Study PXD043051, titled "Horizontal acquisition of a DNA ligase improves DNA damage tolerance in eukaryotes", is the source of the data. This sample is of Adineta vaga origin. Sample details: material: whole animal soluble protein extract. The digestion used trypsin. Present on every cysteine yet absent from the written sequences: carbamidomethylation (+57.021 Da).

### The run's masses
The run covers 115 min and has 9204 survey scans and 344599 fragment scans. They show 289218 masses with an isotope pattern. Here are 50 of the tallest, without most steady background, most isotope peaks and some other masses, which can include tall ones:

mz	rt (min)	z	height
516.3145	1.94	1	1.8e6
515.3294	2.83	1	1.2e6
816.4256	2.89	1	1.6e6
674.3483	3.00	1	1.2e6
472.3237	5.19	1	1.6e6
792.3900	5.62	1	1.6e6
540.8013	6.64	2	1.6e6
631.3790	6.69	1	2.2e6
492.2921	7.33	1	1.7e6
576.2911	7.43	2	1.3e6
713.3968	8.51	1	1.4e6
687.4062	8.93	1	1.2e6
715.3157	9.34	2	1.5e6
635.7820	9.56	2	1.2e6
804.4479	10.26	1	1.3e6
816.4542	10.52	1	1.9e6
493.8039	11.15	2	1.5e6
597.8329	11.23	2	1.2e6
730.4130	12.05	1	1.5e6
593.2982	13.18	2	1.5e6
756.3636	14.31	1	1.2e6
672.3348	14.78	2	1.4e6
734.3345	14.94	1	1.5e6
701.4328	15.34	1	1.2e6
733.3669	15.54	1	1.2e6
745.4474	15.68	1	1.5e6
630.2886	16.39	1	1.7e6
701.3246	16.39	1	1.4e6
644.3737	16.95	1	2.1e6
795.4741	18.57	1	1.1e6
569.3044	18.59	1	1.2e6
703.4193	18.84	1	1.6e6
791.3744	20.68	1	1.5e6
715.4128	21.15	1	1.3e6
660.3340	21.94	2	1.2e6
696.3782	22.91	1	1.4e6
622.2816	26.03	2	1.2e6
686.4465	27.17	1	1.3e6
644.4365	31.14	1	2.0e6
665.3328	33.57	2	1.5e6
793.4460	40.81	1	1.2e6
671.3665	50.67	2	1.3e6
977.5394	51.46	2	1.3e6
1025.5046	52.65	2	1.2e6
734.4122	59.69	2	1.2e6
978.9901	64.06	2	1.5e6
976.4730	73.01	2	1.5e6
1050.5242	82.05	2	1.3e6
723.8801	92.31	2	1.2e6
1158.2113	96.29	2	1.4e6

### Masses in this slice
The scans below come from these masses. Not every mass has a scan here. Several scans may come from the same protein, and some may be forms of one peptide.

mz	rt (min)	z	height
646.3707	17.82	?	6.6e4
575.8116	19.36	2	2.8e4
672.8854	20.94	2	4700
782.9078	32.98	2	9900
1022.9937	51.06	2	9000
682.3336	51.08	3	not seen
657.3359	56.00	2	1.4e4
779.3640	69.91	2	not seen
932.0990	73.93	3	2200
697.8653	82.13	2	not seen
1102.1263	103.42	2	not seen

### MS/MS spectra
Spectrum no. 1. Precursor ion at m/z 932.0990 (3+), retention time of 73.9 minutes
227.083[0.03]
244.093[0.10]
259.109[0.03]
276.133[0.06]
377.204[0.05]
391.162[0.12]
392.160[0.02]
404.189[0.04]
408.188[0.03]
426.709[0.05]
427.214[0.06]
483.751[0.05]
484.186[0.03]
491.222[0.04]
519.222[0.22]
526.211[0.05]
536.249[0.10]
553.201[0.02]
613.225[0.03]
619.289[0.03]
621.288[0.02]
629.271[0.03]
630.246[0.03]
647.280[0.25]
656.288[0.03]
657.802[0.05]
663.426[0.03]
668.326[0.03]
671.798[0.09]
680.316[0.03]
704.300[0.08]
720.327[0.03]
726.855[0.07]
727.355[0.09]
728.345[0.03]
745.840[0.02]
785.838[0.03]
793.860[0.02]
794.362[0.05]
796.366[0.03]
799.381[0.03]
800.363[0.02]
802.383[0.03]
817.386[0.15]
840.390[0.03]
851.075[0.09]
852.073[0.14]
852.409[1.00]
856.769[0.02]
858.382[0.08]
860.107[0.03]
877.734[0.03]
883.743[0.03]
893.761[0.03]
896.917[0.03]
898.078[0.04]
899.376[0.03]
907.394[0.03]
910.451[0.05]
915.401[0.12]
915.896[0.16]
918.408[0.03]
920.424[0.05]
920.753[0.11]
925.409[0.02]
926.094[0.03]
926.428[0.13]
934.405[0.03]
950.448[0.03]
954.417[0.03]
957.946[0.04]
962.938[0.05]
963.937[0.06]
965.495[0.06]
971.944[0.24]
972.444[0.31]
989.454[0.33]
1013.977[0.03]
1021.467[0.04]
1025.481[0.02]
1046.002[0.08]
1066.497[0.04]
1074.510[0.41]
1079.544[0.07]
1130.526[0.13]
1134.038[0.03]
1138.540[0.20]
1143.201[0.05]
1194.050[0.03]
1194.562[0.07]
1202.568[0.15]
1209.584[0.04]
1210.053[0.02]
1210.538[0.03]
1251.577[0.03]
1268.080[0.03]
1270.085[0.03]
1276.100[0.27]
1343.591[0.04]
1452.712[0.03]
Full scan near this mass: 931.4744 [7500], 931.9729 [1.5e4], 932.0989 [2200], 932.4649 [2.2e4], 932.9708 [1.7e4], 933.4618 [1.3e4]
Putative peptide: DQFQQGICDHLPFENLPSYQTEK (prob. 99%)
From: PSP proline-rich domain-containing protein (BJG266_LOCUS6646, A0A813UF21, Adineta steineri) (or a close relative)
Ions assigned: 377.20 [y3], 668.33 [y5], 852.41 [y7], 426.71 [y7^2+], 965.50 [y8], 1079.54 [y9], 1452.71 [y12], 726.86 [y12^2+], 989.45 [y16^2+], 1046.00 [y17^2+], 1074.51 [y18^2+], 1138.54 [y19^2+], 1202.57 [y20^2+], 1276.10 [y21^2+], 851.08 [y21^3+], 893.76 [y22^3+], 244.09 [b2], 391.16 [b3], 519.22 [b4], 647.28 [b5], 704.30 [b6], 817.39 [b7], 671.80 [b11^2+], 720.33 [b12^2+], 793.86 [b13^2+], 858.38 [b14^2+], 915.40 [b15^2+], 971.94 [b16^2+], 1194.05 [y20-17^2+], 629.27 [b5-18], 799.38 [b7-18], 800.36 [b7-17], 962.94 [b16-18^2+], 619.29 [a5], 926.09 [precursor-18^3+], 926.43 [precursor-17^3+], 276.13 [QF internal], 526.21 [ICDH internal], 727.36 [y12^2+ M+1], 915.90 [b15^2+ M+1], 972.44 [b16^2+ M+1], 1194.56 [y20-17^2+ M+1]

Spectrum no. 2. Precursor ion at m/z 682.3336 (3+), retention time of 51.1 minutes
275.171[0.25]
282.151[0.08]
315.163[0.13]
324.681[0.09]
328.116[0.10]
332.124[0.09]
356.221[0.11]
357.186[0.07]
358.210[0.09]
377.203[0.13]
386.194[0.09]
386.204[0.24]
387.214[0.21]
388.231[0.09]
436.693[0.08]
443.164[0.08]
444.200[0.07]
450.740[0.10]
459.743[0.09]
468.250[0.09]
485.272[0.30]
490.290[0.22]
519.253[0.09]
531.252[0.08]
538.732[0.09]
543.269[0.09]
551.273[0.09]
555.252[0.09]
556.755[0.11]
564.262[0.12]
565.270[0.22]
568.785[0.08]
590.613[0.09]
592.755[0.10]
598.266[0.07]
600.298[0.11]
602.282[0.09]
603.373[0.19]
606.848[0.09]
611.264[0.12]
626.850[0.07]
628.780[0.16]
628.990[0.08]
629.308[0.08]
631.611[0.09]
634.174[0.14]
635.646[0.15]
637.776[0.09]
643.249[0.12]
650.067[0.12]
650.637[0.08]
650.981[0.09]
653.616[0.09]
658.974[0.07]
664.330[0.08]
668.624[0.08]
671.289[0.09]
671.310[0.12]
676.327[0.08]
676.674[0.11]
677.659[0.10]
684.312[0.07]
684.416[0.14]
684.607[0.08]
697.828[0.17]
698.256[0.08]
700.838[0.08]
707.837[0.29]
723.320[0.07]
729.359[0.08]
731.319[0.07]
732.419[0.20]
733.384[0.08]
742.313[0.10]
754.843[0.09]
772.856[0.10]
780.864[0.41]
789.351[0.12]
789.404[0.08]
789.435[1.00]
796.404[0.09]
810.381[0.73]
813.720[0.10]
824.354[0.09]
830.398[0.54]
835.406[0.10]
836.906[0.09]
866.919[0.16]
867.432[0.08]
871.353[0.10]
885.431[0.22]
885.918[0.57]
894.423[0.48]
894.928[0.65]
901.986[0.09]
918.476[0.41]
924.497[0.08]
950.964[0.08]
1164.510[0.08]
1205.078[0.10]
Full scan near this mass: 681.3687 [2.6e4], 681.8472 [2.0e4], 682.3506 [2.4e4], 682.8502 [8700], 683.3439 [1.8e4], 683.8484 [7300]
Putative peptide: SGLQVFHDNEEGEIIETK (prob. 99%)
From: PSP proline-rich domain-containing protein (BJG266_LOCUS6646, A0A813UF21, Adineta steineri)
Ions assigned: 377.20 [y3], 490.29 [y4], 603.37 [y5], 732.42 [y6], 789.44 [y7], 918.48 [y8], 459.74 [y8^2+], 780.86 [y13^2+], 830.40 [y14^2+], 894.42 [y15^2+], 950.96 [y16^2+], 386.20 [b4], 485.27 [b5], 564.26 [b10^2+], 628.78 [b11^2+], 450.74 [y8-18^2+], 885.43 [y15-18^2+], 885.92 [y15-17^2+], 468.25 [b5-17], 555.25 [b10-18^2+], 358.21 [a4], 676.33 [precursor-18^3+], 356.22 [EII internal], 894.93 [y15^2+ M+1]

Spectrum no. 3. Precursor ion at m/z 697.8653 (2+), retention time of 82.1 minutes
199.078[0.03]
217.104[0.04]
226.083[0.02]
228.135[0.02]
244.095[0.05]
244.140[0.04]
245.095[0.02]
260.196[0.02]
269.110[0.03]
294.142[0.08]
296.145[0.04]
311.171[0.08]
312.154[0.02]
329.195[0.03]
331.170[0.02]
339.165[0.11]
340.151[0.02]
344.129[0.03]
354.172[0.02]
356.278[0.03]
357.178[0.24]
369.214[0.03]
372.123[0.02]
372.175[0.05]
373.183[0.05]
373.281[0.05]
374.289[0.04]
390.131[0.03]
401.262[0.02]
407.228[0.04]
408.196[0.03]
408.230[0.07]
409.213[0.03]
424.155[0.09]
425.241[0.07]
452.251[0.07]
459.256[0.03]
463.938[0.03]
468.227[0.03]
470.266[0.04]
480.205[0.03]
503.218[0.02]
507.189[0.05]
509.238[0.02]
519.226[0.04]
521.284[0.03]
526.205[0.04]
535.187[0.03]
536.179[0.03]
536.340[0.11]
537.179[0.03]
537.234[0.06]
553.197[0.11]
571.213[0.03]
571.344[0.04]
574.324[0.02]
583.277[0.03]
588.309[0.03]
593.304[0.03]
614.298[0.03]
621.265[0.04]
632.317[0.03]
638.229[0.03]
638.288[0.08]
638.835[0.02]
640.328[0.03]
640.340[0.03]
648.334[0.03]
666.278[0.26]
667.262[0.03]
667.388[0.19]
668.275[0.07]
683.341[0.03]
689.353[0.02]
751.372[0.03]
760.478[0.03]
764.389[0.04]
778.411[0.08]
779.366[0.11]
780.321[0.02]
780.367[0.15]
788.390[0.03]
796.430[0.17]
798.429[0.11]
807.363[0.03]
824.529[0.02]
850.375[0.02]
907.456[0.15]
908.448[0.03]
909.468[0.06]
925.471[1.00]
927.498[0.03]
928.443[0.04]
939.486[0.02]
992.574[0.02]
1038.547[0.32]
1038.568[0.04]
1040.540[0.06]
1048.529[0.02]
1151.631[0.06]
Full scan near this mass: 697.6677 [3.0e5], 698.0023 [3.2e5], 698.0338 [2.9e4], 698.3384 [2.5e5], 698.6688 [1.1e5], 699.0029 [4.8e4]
Putative peptide: ENLIEEMYLLK (prob. 99%)
From: PSP proline-rich domain-containing protein (BJG266_LOCUS6646, A0A813UF21, Adineta steineri)
Ions assigned: 260.20 [y2], 373.28 [y3], 536.34 [y4], 667.39 [y5], 796.43 [y6], 925.47 [y7], 1038.55 [y8], 1151.63 [y9], 244.10 [b2], 357.18 [b3], 470.27 [b4], 778.41 [y6-18], 907.46 [y7-18], 908.45 [y7-17], 226.08 [b2-18], 339.17 [b3-18], 340.15 [b3-17], 452.25 [b4-18], 689.35 [precursor-17^2+], 228.14 [NL internal], 372.12 [EEM-18 internal], 372.18 [IEE internal], 390.13 [EEM internal], 408.20 [MYL internal], 424.16 [EMY internal], 503.22 [IEEM internal], 521.28 [MYLL internal], 553.20 [EEMY internal]

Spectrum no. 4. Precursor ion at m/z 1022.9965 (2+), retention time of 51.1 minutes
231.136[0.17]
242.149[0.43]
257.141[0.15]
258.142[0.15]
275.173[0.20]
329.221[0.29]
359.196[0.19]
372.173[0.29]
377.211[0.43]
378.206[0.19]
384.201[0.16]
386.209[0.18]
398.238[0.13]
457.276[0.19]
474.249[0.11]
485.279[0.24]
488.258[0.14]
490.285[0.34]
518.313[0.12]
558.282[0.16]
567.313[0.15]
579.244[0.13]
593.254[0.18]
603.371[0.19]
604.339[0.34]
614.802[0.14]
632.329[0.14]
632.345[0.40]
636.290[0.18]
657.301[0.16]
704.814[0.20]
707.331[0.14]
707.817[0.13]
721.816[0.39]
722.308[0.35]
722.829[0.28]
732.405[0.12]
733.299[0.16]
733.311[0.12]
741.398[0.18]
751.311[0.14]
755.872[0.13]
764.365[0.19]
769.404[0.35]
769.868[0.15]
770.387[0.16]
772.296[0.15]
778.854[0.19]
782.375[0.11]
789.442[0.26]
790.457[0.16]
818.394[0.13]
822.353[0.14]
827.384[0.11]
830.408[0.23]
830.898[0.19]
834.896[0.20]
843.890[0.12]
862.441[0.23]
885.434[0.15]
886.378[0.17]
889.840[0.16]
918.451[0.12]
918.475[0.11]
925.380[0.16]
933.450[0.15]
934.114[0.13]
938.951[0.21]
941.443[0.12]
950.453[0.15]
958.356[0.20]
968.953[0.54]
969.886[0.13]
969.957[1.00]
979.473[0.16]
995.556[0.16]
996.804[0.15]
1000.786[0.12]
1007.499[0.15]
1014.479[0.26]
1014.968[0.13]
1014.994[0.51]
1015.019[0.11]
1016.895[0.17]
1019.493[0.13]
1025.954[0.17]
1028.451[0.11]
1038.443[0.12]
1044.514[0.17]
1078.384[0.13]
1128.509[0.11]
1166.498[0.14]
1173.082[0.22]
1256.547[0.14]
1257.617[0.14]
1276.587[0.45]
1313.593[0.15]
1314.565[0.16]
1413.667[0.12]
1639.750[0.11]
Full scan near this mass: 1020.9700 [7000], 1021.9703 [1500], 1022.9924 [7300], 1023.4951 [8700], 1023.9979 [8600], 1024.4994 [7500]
The same neutral mass as scan 2, at another charge and at about the same time. Shared peaks include that scan's b4, b5, y4, y5, y6, y7, y8 and y14^2+.
Putative peptide: SGLQVFHDNEEGEIIETK (prob. 99%)
From: PSP proline-rich domain-containing protein (BJG266_LOCUS6646, A0A813UF21, Adineta steineri)
Ions assigned: 490.29 [y4], 603.37 [y5], 732.41 [y6], 789.44 [y7], 918.48 [y8], 1276.59 [y11], 1413.67 [y12], 707.33 [y12^2+], 830.41 [y14^2+], 979.47 [y17^2+], 258.14 [b3], 386.21 [b4], 485.28 [b5], 632.35 [b6], 769.40 [b7], 1256.55 [b11], 1313.59 [b12], 657.30 [b12^2+], 721.82 [b13^2+], 834.90 [b15^2+], 231.14 [y2-17], 359.20 [y3-18], 885.43 [y15-18^2+], 941.44 [b17-17^2+], 457.28 [a5], 1014.48 [precursor-17^2+]

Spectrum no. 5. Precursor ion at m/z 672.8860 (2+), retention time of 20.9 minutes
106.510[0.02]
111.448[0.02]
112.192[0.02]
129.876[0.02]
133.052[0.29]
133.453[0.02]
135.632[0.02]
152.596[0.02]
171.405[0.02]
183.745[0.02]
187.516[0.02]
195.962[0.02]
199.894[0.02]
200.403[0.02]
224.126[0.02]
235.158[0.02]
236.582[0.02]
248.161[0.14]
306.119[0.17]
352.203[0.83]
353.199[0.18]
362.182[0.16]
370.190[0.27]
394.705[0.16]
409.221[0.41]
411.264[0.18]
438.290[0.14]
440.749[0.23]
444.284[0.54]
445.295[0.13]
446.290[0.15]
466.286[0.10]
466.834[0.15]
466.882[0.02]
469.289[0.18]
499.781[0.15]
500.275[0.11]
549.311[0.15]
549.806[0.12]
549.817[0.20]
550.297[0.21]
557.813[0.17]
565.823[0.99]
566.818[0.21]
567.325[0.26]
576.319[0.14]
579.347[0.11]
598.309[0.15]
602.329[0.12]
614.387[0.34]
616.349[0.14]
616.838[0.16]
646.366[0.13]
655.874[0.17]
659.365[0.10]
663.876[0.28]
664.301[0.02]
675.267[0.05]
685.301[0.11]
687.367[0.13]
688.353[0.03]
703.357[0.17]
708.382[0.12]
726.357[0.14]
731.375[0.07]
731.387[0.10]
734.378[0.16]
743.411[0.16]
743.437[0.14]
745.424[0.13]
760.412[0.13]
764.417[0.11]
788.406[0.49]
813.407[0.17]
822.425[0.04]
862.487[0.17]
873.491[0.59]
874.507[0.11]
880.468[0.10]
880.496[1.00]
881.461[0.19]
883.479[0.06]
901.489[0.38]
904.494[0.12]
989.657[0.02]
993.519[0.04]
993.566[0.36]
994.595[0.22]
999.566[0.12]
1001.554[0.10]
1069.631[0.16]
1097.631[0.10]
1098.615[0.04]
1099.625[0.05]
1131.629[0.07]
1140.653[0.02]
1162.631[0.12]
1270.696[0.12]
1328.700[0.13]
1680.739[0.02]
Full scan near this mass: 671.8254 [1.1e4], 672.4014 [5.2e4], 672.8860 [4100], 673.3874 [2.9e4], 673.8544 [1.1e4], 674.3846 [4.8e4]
Putative peptide: LTHLHEGLPVTK (prob. 99%)
From: procollagen-lysine 5-dioxygenase (EDS130_LOCUS8857, A0A815BXE5, Adineta ricciae)
Ions assigned: 248.16 [y2], 444.28 [y4], 614.39 [y6], 743.44 [y7], 880.50 [y8], 440.75 [y8^2+], 993.57 [y9], 565.82 [y10^2+], 616.35 [y11^2+], 352.20 [b3], 602.33 [b5], 731.39 [b6], 788.41 [b7], 394.71 [b7^2+], 901.49 [b8], 499.78 [b9^2+], 1097.63 [b10], 549.31 [b10^2+], 862.49 [y8-18], 883.48 [b8-18], 760.41 [a7], 663.88 [precursor-18^2+], 411.26 [LPVT internal], 549.82 [b10^2+ M+1]

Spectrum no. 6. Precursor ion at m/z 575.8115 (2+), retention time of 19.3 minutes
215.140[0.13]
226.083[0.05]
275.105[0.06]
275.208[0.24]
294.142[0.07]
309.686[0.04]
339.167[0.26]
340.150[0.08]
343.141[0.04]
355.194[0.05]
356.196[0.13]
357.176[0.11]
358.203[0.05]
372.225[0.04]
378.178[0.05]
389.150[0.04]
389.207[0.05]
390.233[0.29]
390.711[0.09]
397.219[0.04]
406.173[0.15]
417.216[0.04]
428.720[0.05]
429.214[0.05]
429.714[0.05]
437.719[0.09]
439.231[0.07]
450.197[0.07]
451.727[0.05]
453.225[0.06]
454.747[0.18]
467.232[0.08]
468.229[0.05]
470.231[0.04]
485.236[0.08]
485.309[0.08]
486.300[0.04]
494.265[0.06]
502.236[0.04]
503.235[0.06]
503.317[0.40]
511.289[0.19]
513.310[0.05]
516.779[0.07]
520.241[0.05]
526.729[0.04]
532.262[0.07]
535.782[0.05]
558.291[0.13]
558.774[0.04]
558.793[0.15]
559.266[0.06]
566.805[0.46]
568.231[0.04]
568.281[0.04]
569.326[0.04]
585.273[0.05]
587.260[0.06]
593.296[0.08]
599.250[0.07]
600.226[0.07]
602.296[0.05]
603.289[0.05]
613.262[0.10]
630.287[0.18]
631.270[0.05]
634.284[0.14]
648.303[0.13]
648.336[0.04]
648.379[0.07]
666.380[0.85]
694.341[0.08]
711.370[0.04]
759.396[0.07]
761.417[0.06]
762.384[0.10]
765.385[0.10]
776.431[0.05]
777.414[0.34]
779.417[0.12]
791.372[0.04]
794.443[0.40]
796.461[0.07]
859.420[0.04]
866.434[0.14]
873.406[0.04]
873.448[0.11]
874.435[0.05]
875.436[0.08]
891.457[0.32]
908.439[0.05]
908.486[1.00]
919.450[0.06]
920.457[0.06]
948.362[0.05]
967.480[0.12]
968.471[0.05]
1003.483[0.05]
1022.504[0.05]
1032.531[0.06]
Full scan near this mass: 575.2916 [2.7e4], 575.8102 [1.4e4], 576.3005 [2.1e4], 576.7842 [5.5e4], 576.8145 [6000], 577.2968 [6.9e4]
Putative peptide: EINQYLDKK (prob. 99%)
From: LEM domain-containing protein (EDS130_LOCUS7819, A0A813X3I0, Adineta ricciae)
Ions assigned: 275.21 [y2], 390.23 [y3], 503.32 [y4], 666.38 [y5], 794.44 [y6], 908.49 [y7], 454.75 [y7^2+], 511.29 [y8^2+], 357.18 [b3], 485.24 [b4], 648.30 [b5], 372.23 [y3-18], 485.31 [y4-18], 648.38 [y5-18], 776.43 [y6-18], 777.41 [y6-17], 891.46 [y7-17], 339.17 [b3-18], 340.15 [b3-17], 630.29 [b5-18], 631.27 [b5-17], 215.14 [a2], 566.81 [precursor-18^2+], 356.20 [INQ internal], 406.17 [NQY internal], 520.24 [QYLD internal]

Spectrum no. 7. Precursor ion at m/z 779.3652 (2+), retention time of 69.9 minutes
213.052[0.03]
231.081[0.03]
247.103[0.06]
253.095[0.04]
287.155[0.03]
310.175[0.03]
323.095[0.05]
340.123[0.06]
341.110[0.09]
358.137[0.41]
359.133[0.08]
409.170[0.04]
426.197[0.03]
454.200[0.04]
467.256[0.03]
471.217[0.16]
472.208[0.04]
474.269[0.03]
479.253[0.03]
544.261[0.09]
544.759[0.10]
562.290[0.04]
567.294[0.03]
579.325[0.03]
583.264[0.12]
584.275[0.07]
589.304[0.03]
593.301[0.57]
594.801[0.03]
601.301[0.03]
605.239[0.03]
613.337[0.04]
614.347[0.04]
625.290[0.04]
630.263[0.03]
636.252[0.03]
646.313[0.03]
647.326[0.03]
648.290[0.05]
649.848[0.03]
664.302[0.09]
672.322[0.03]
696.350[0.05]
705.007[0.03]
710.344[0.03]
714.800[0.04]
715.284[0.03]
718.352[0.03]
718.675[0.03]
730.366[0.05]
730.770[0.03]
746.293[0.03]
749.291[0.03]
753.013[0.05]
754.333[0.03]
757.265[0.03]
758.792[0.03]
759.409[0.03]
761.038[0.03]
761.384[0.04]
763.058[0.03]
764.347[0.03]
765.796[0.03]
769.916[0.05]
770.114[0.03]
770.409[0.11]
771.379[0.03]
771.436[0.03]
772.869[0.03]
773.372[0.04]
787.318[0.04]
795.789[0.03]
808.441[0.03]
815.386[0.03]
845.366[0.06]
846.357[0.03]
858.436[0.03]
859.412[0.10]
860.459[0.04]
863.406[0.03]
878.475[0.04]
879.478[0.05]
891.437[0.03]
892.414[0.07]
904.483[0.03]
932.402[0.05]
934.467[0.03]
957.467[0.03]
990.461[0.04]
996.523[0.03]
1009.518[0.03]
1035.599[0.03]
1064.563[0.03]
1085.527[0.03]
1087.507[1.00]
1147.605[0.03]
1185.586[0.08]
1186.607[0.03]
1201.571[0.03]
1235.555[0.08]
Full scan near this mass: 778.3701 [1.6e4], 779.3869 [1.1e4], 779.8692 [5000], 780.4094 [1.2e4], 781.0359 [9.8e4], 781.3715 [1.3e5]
Putative peptide: DNQIPMYIYNMR (prob. 99%)
From: PSP proline-rich domain-containing protein (BJG266_LOCUS6646, A0A813UF21, Adineta steineri)
Ions assigned: 583.26 [y4], 696.35 [y5], 859.41 [y6], 990.46 [y7], 1087.51 [y8], 544.26 [y8^2+], 358.14 [b3], 471.22 [b4], 213.05 [b2-17], 340.12 [b3-18], 341.11 [b3-17], 454.20 [b4-17], 957.47 [b8-18], 1235.56 [b10-17], 544.76 [y8^2+ M+1]

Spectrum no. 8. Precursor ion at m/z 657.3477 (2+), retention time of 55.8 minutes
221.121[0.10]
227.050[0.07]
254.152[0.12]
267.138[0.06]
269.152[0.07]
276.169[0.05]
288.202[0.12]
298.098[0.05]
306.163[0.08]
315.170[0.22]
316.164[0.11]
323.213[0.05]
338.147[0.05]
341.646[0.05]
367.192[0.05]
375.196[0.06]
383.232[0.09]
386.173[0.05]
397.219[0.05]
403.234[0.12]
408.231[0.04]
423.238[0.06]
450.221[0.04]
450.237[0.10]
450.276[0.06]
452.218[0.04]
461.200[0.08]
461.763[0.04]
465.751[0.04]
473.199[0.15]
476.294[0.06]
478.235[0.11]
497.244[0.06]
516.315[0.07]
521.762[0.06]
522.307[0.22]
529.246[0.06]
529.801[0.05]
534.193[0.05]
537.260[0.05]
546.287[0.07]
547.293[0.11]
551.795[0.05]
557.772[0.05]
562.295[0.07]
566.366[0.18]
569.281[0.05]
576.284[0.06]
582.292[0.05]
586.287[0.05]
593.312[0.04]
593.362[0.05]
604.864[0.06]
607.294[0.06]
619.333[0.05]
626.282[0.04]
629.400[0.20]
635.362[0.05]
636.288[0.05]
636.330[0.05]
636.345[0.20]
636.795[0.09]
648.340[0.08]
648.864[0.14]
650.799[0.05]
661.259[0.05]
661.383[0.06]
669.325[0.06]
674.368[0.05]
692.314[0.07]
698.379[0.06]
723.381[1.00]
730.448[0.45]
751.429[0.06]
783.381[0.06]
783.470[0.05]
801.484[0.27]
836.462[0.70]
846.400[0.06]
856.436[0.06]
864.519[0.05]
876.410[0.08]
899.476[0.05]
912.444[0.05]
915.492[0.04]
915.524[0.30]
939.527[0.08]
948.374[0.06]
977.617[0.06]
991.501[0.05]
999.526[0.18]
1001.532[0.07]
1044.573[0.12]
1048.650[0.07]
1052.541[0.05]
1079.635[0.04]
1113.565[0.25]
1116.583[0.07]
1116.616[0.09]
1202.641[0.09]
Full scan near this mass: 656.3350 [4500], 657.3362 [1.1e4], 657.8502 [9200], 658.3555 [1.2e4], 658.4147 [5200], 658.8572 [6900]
Putative peptide: SLNYLSNYIAR (prob. 99%)
From: procollagen-lysine 5-dioxygenase (EDS130_LOCUS8857, A0A815BXE5, Adineta ricciae)
Ions assigned: 522.31 [y4], 636.35 [y5], 723.38 [y6], 836.46 [y7], 999.53 [y8], 1113.57 [y9], 315.17 [b3], 478.24 [b4], 461.20 [b4-17], 450.24 [a4], 648.34 [precursor-18^2+]

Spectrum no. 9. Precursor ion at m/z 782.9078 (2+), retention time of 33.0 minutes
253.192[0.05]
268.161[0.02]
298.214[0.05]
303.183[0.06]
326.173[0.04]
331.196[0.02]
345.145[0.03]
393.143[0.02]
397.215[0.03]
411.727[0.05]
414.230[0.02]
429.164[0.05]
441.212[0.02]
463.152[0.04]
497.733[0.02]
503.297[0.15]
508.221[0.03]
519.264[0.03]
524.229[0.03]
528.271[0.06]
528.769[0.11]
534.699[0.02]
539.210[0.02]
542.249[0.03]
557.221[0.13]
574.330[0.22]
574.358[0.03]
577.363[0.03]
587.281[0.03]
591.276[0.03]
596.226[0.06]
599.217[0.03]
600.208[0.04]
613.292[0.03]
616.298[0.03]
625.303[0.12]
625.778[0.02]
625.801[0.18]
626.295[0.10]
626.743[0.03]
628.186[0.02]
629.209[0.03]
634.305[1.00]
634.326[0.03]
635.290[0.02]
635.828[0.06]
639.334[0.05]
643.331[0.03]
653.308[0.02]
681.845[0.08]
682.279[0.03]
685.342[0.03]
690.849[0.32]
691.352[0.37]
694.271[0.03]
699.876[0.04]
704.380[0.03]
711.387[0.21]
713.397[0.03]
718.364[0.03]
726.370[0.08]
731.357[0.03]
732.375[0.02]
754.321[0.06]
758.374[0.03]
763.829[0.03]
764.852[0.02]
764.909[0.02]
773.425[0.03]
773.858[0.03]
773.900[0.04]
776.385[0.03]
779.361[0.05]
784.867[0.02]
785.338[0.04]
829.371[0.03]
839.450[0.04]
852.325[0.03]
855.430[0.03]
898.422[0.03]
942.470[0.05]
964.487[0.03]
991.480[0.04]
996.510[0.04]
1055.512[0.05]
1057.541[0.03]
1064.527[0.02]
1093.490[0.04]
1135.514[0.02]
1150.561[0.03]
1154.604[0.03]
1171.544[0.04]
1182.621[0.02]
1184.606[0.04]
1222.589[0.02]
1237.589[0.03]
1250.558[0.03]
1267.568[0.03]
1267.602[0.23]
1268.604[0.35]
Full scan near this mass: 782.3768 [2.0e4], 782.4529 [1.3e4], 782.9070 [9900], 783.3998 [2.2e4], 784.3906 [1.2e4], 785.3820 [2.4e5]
Putative peptide: IALPDSEQHASLQR (prob. 99%)
From: PSP proline-rich domain-containing protein (BJG266_LOCUS6646, A0A813UF21, Adineta steineri)
Ions assigned: 303.18 [y2], 503.30 [y4], 574.33 [y5], 711.39 [y6], 839.45 [y7], 1055.51 [y9], 528.27 [y9^2+], 1267.60 [y11], 634.31 [y11^2+], 690.85 [y12^2+], 298.21 [b3], 726.37 [b7], 991.48 [b9], 519.26 [y9-18^2+], 1250.56 [y11-17], 625.30 [y11-18^2+], 625.80 [y11-17^2+], 681.85 [y12-18^2+], 773.90 [precursor-18^2+], 326.17 [LPD internal], 429.16 [PDSE internal], 557.22 [PDSEQ internal], 691.35 [y12^2+ M+1], 1268.60 [y11 M+1]

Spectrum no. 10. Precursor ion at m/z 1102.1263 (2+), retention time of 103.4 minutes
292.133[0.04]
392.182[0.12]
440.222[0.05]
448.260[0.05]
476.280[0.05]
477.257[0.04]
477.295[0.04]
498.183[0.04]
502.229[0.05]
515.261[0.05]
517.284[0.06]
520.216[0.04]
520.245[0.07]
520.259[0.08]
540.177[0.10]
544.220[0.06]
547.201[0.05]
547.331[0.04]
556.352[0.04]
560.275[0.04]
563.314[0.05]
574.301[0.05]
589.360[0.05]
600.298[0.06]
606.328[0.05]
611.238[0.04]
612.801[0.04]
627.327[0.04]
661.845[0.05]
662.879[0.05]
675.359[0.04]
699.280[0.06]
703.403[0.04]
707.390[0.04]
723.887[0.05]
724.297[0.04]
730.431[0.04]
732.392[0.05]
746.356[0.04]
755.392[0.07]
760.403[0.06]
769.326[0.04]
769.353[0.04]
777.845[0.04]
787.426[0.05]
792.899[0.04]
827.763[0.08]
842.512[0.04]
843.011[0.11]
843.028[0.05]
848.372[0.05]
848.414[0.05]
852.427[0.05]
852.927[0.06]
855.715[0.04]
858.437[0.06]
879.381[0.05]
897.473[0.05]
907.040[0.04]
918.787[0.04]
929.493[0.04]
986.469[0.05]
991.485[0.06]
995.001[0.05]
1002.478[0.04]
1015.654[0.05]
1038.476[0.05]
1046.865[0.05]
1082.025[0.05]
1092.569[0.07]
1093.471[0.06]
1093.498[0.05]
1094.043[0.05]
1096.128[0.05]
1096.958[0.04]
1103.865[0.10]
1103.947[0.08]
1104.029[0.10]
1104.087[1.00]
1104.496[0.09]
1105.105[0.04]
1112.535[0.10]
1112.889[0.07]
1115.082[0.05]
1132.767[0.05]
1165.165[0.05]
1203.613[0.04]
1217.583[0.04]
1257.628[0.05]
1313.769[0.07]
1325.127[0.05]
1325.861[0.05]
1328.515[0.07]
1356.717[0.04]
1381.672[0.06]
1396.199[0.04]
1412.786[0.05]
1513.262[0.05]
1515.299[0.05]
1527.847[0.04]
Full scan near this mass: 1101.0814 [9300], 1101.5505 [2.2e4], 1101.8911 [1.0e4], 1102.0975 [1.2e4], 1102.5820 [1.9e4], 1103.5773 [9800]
Putative peptide: IDYQPFDPVLLLSLISTIR (prob. 90%)
From: procollagen-lysine 5-dioxygenase (EDS130_LOCUS8857, A0A815BXE5, Adineta ricciae)
Ions assigned: 476.28 [y4], 589.36 [y5], 1015.65 [y9], 842.51 [y15^2+], 392.18 [b3], 520.25 [b4], 879.38 [b7], 556.35 [y10-17^2+], 502.23 [b4-18], 746.36 [b6-18]

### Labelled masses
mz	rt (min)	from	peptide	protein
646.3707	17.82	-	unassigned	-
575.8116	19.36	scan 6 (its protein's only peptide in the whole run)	EINQYLDKK	LEM domain-containing protein (A0A813X3I0) (rests on one peptide)
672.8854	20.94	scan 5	LTHLHEGLPVTK	procollagen-lysine 5-dioxygenase (A0A815BXE5)
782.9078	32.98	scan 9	IALPDSEQHASLQR	PSP proline-rich domain-containing protein (A0A813UF21)
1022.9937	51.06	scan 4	SGLQVFHDNEEGEIIETK	PSP proline-rich domain-containing protein (A0A813UF21)
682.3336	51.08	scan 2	SGLQVFHDNEEGEIIETK	PSP proline-rich domain-containing protein (A0A813UF21)
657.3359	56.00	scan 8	SLNYLSNYIAR	procollagen-lysine 5-dioxygenase (A0A815BXE5)
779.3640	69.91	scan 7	DNQIPMYIYNMR	PSP proline-rich domain-containing protein (A0A813UF21)
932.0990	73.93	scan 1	DQFQQGICDHLPFENLPSYQTEK	PSP proline-rich domain-containing protein (A0A813UF21) (or a close relative)
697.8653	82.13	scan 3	ENLIEEMYLLK	PSP proline-rich domain-containing protein (A0A813UF21)
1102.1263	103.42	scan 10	IDYQPFDPVLLLSLISTIR	procollagen-lysine 5-dioxygenase (A0A815BXE5)

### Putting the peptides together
- Scans 1, 2, 3, 4, 7 and 9: 5 peptides of PSP proline-rich domain-containing protein (BJG266_LOCUS6646, A0A813UF21, Adineta steineri). These scans cover residues 111-124, 230-241, 258-275, 351-361 and 445-467 of its 514 residues. 1 of the peptides could also come from a close relative.
- Scans 5, 8 and 10: 3 peptides of procollagen-lysine 5-dioxygenase (EDS130_LOCUS8857, A0A815BXE5, Adineta ricciae). These scans cover residues 238-248, 693-704 and 1405-1423 of its 2209 residues.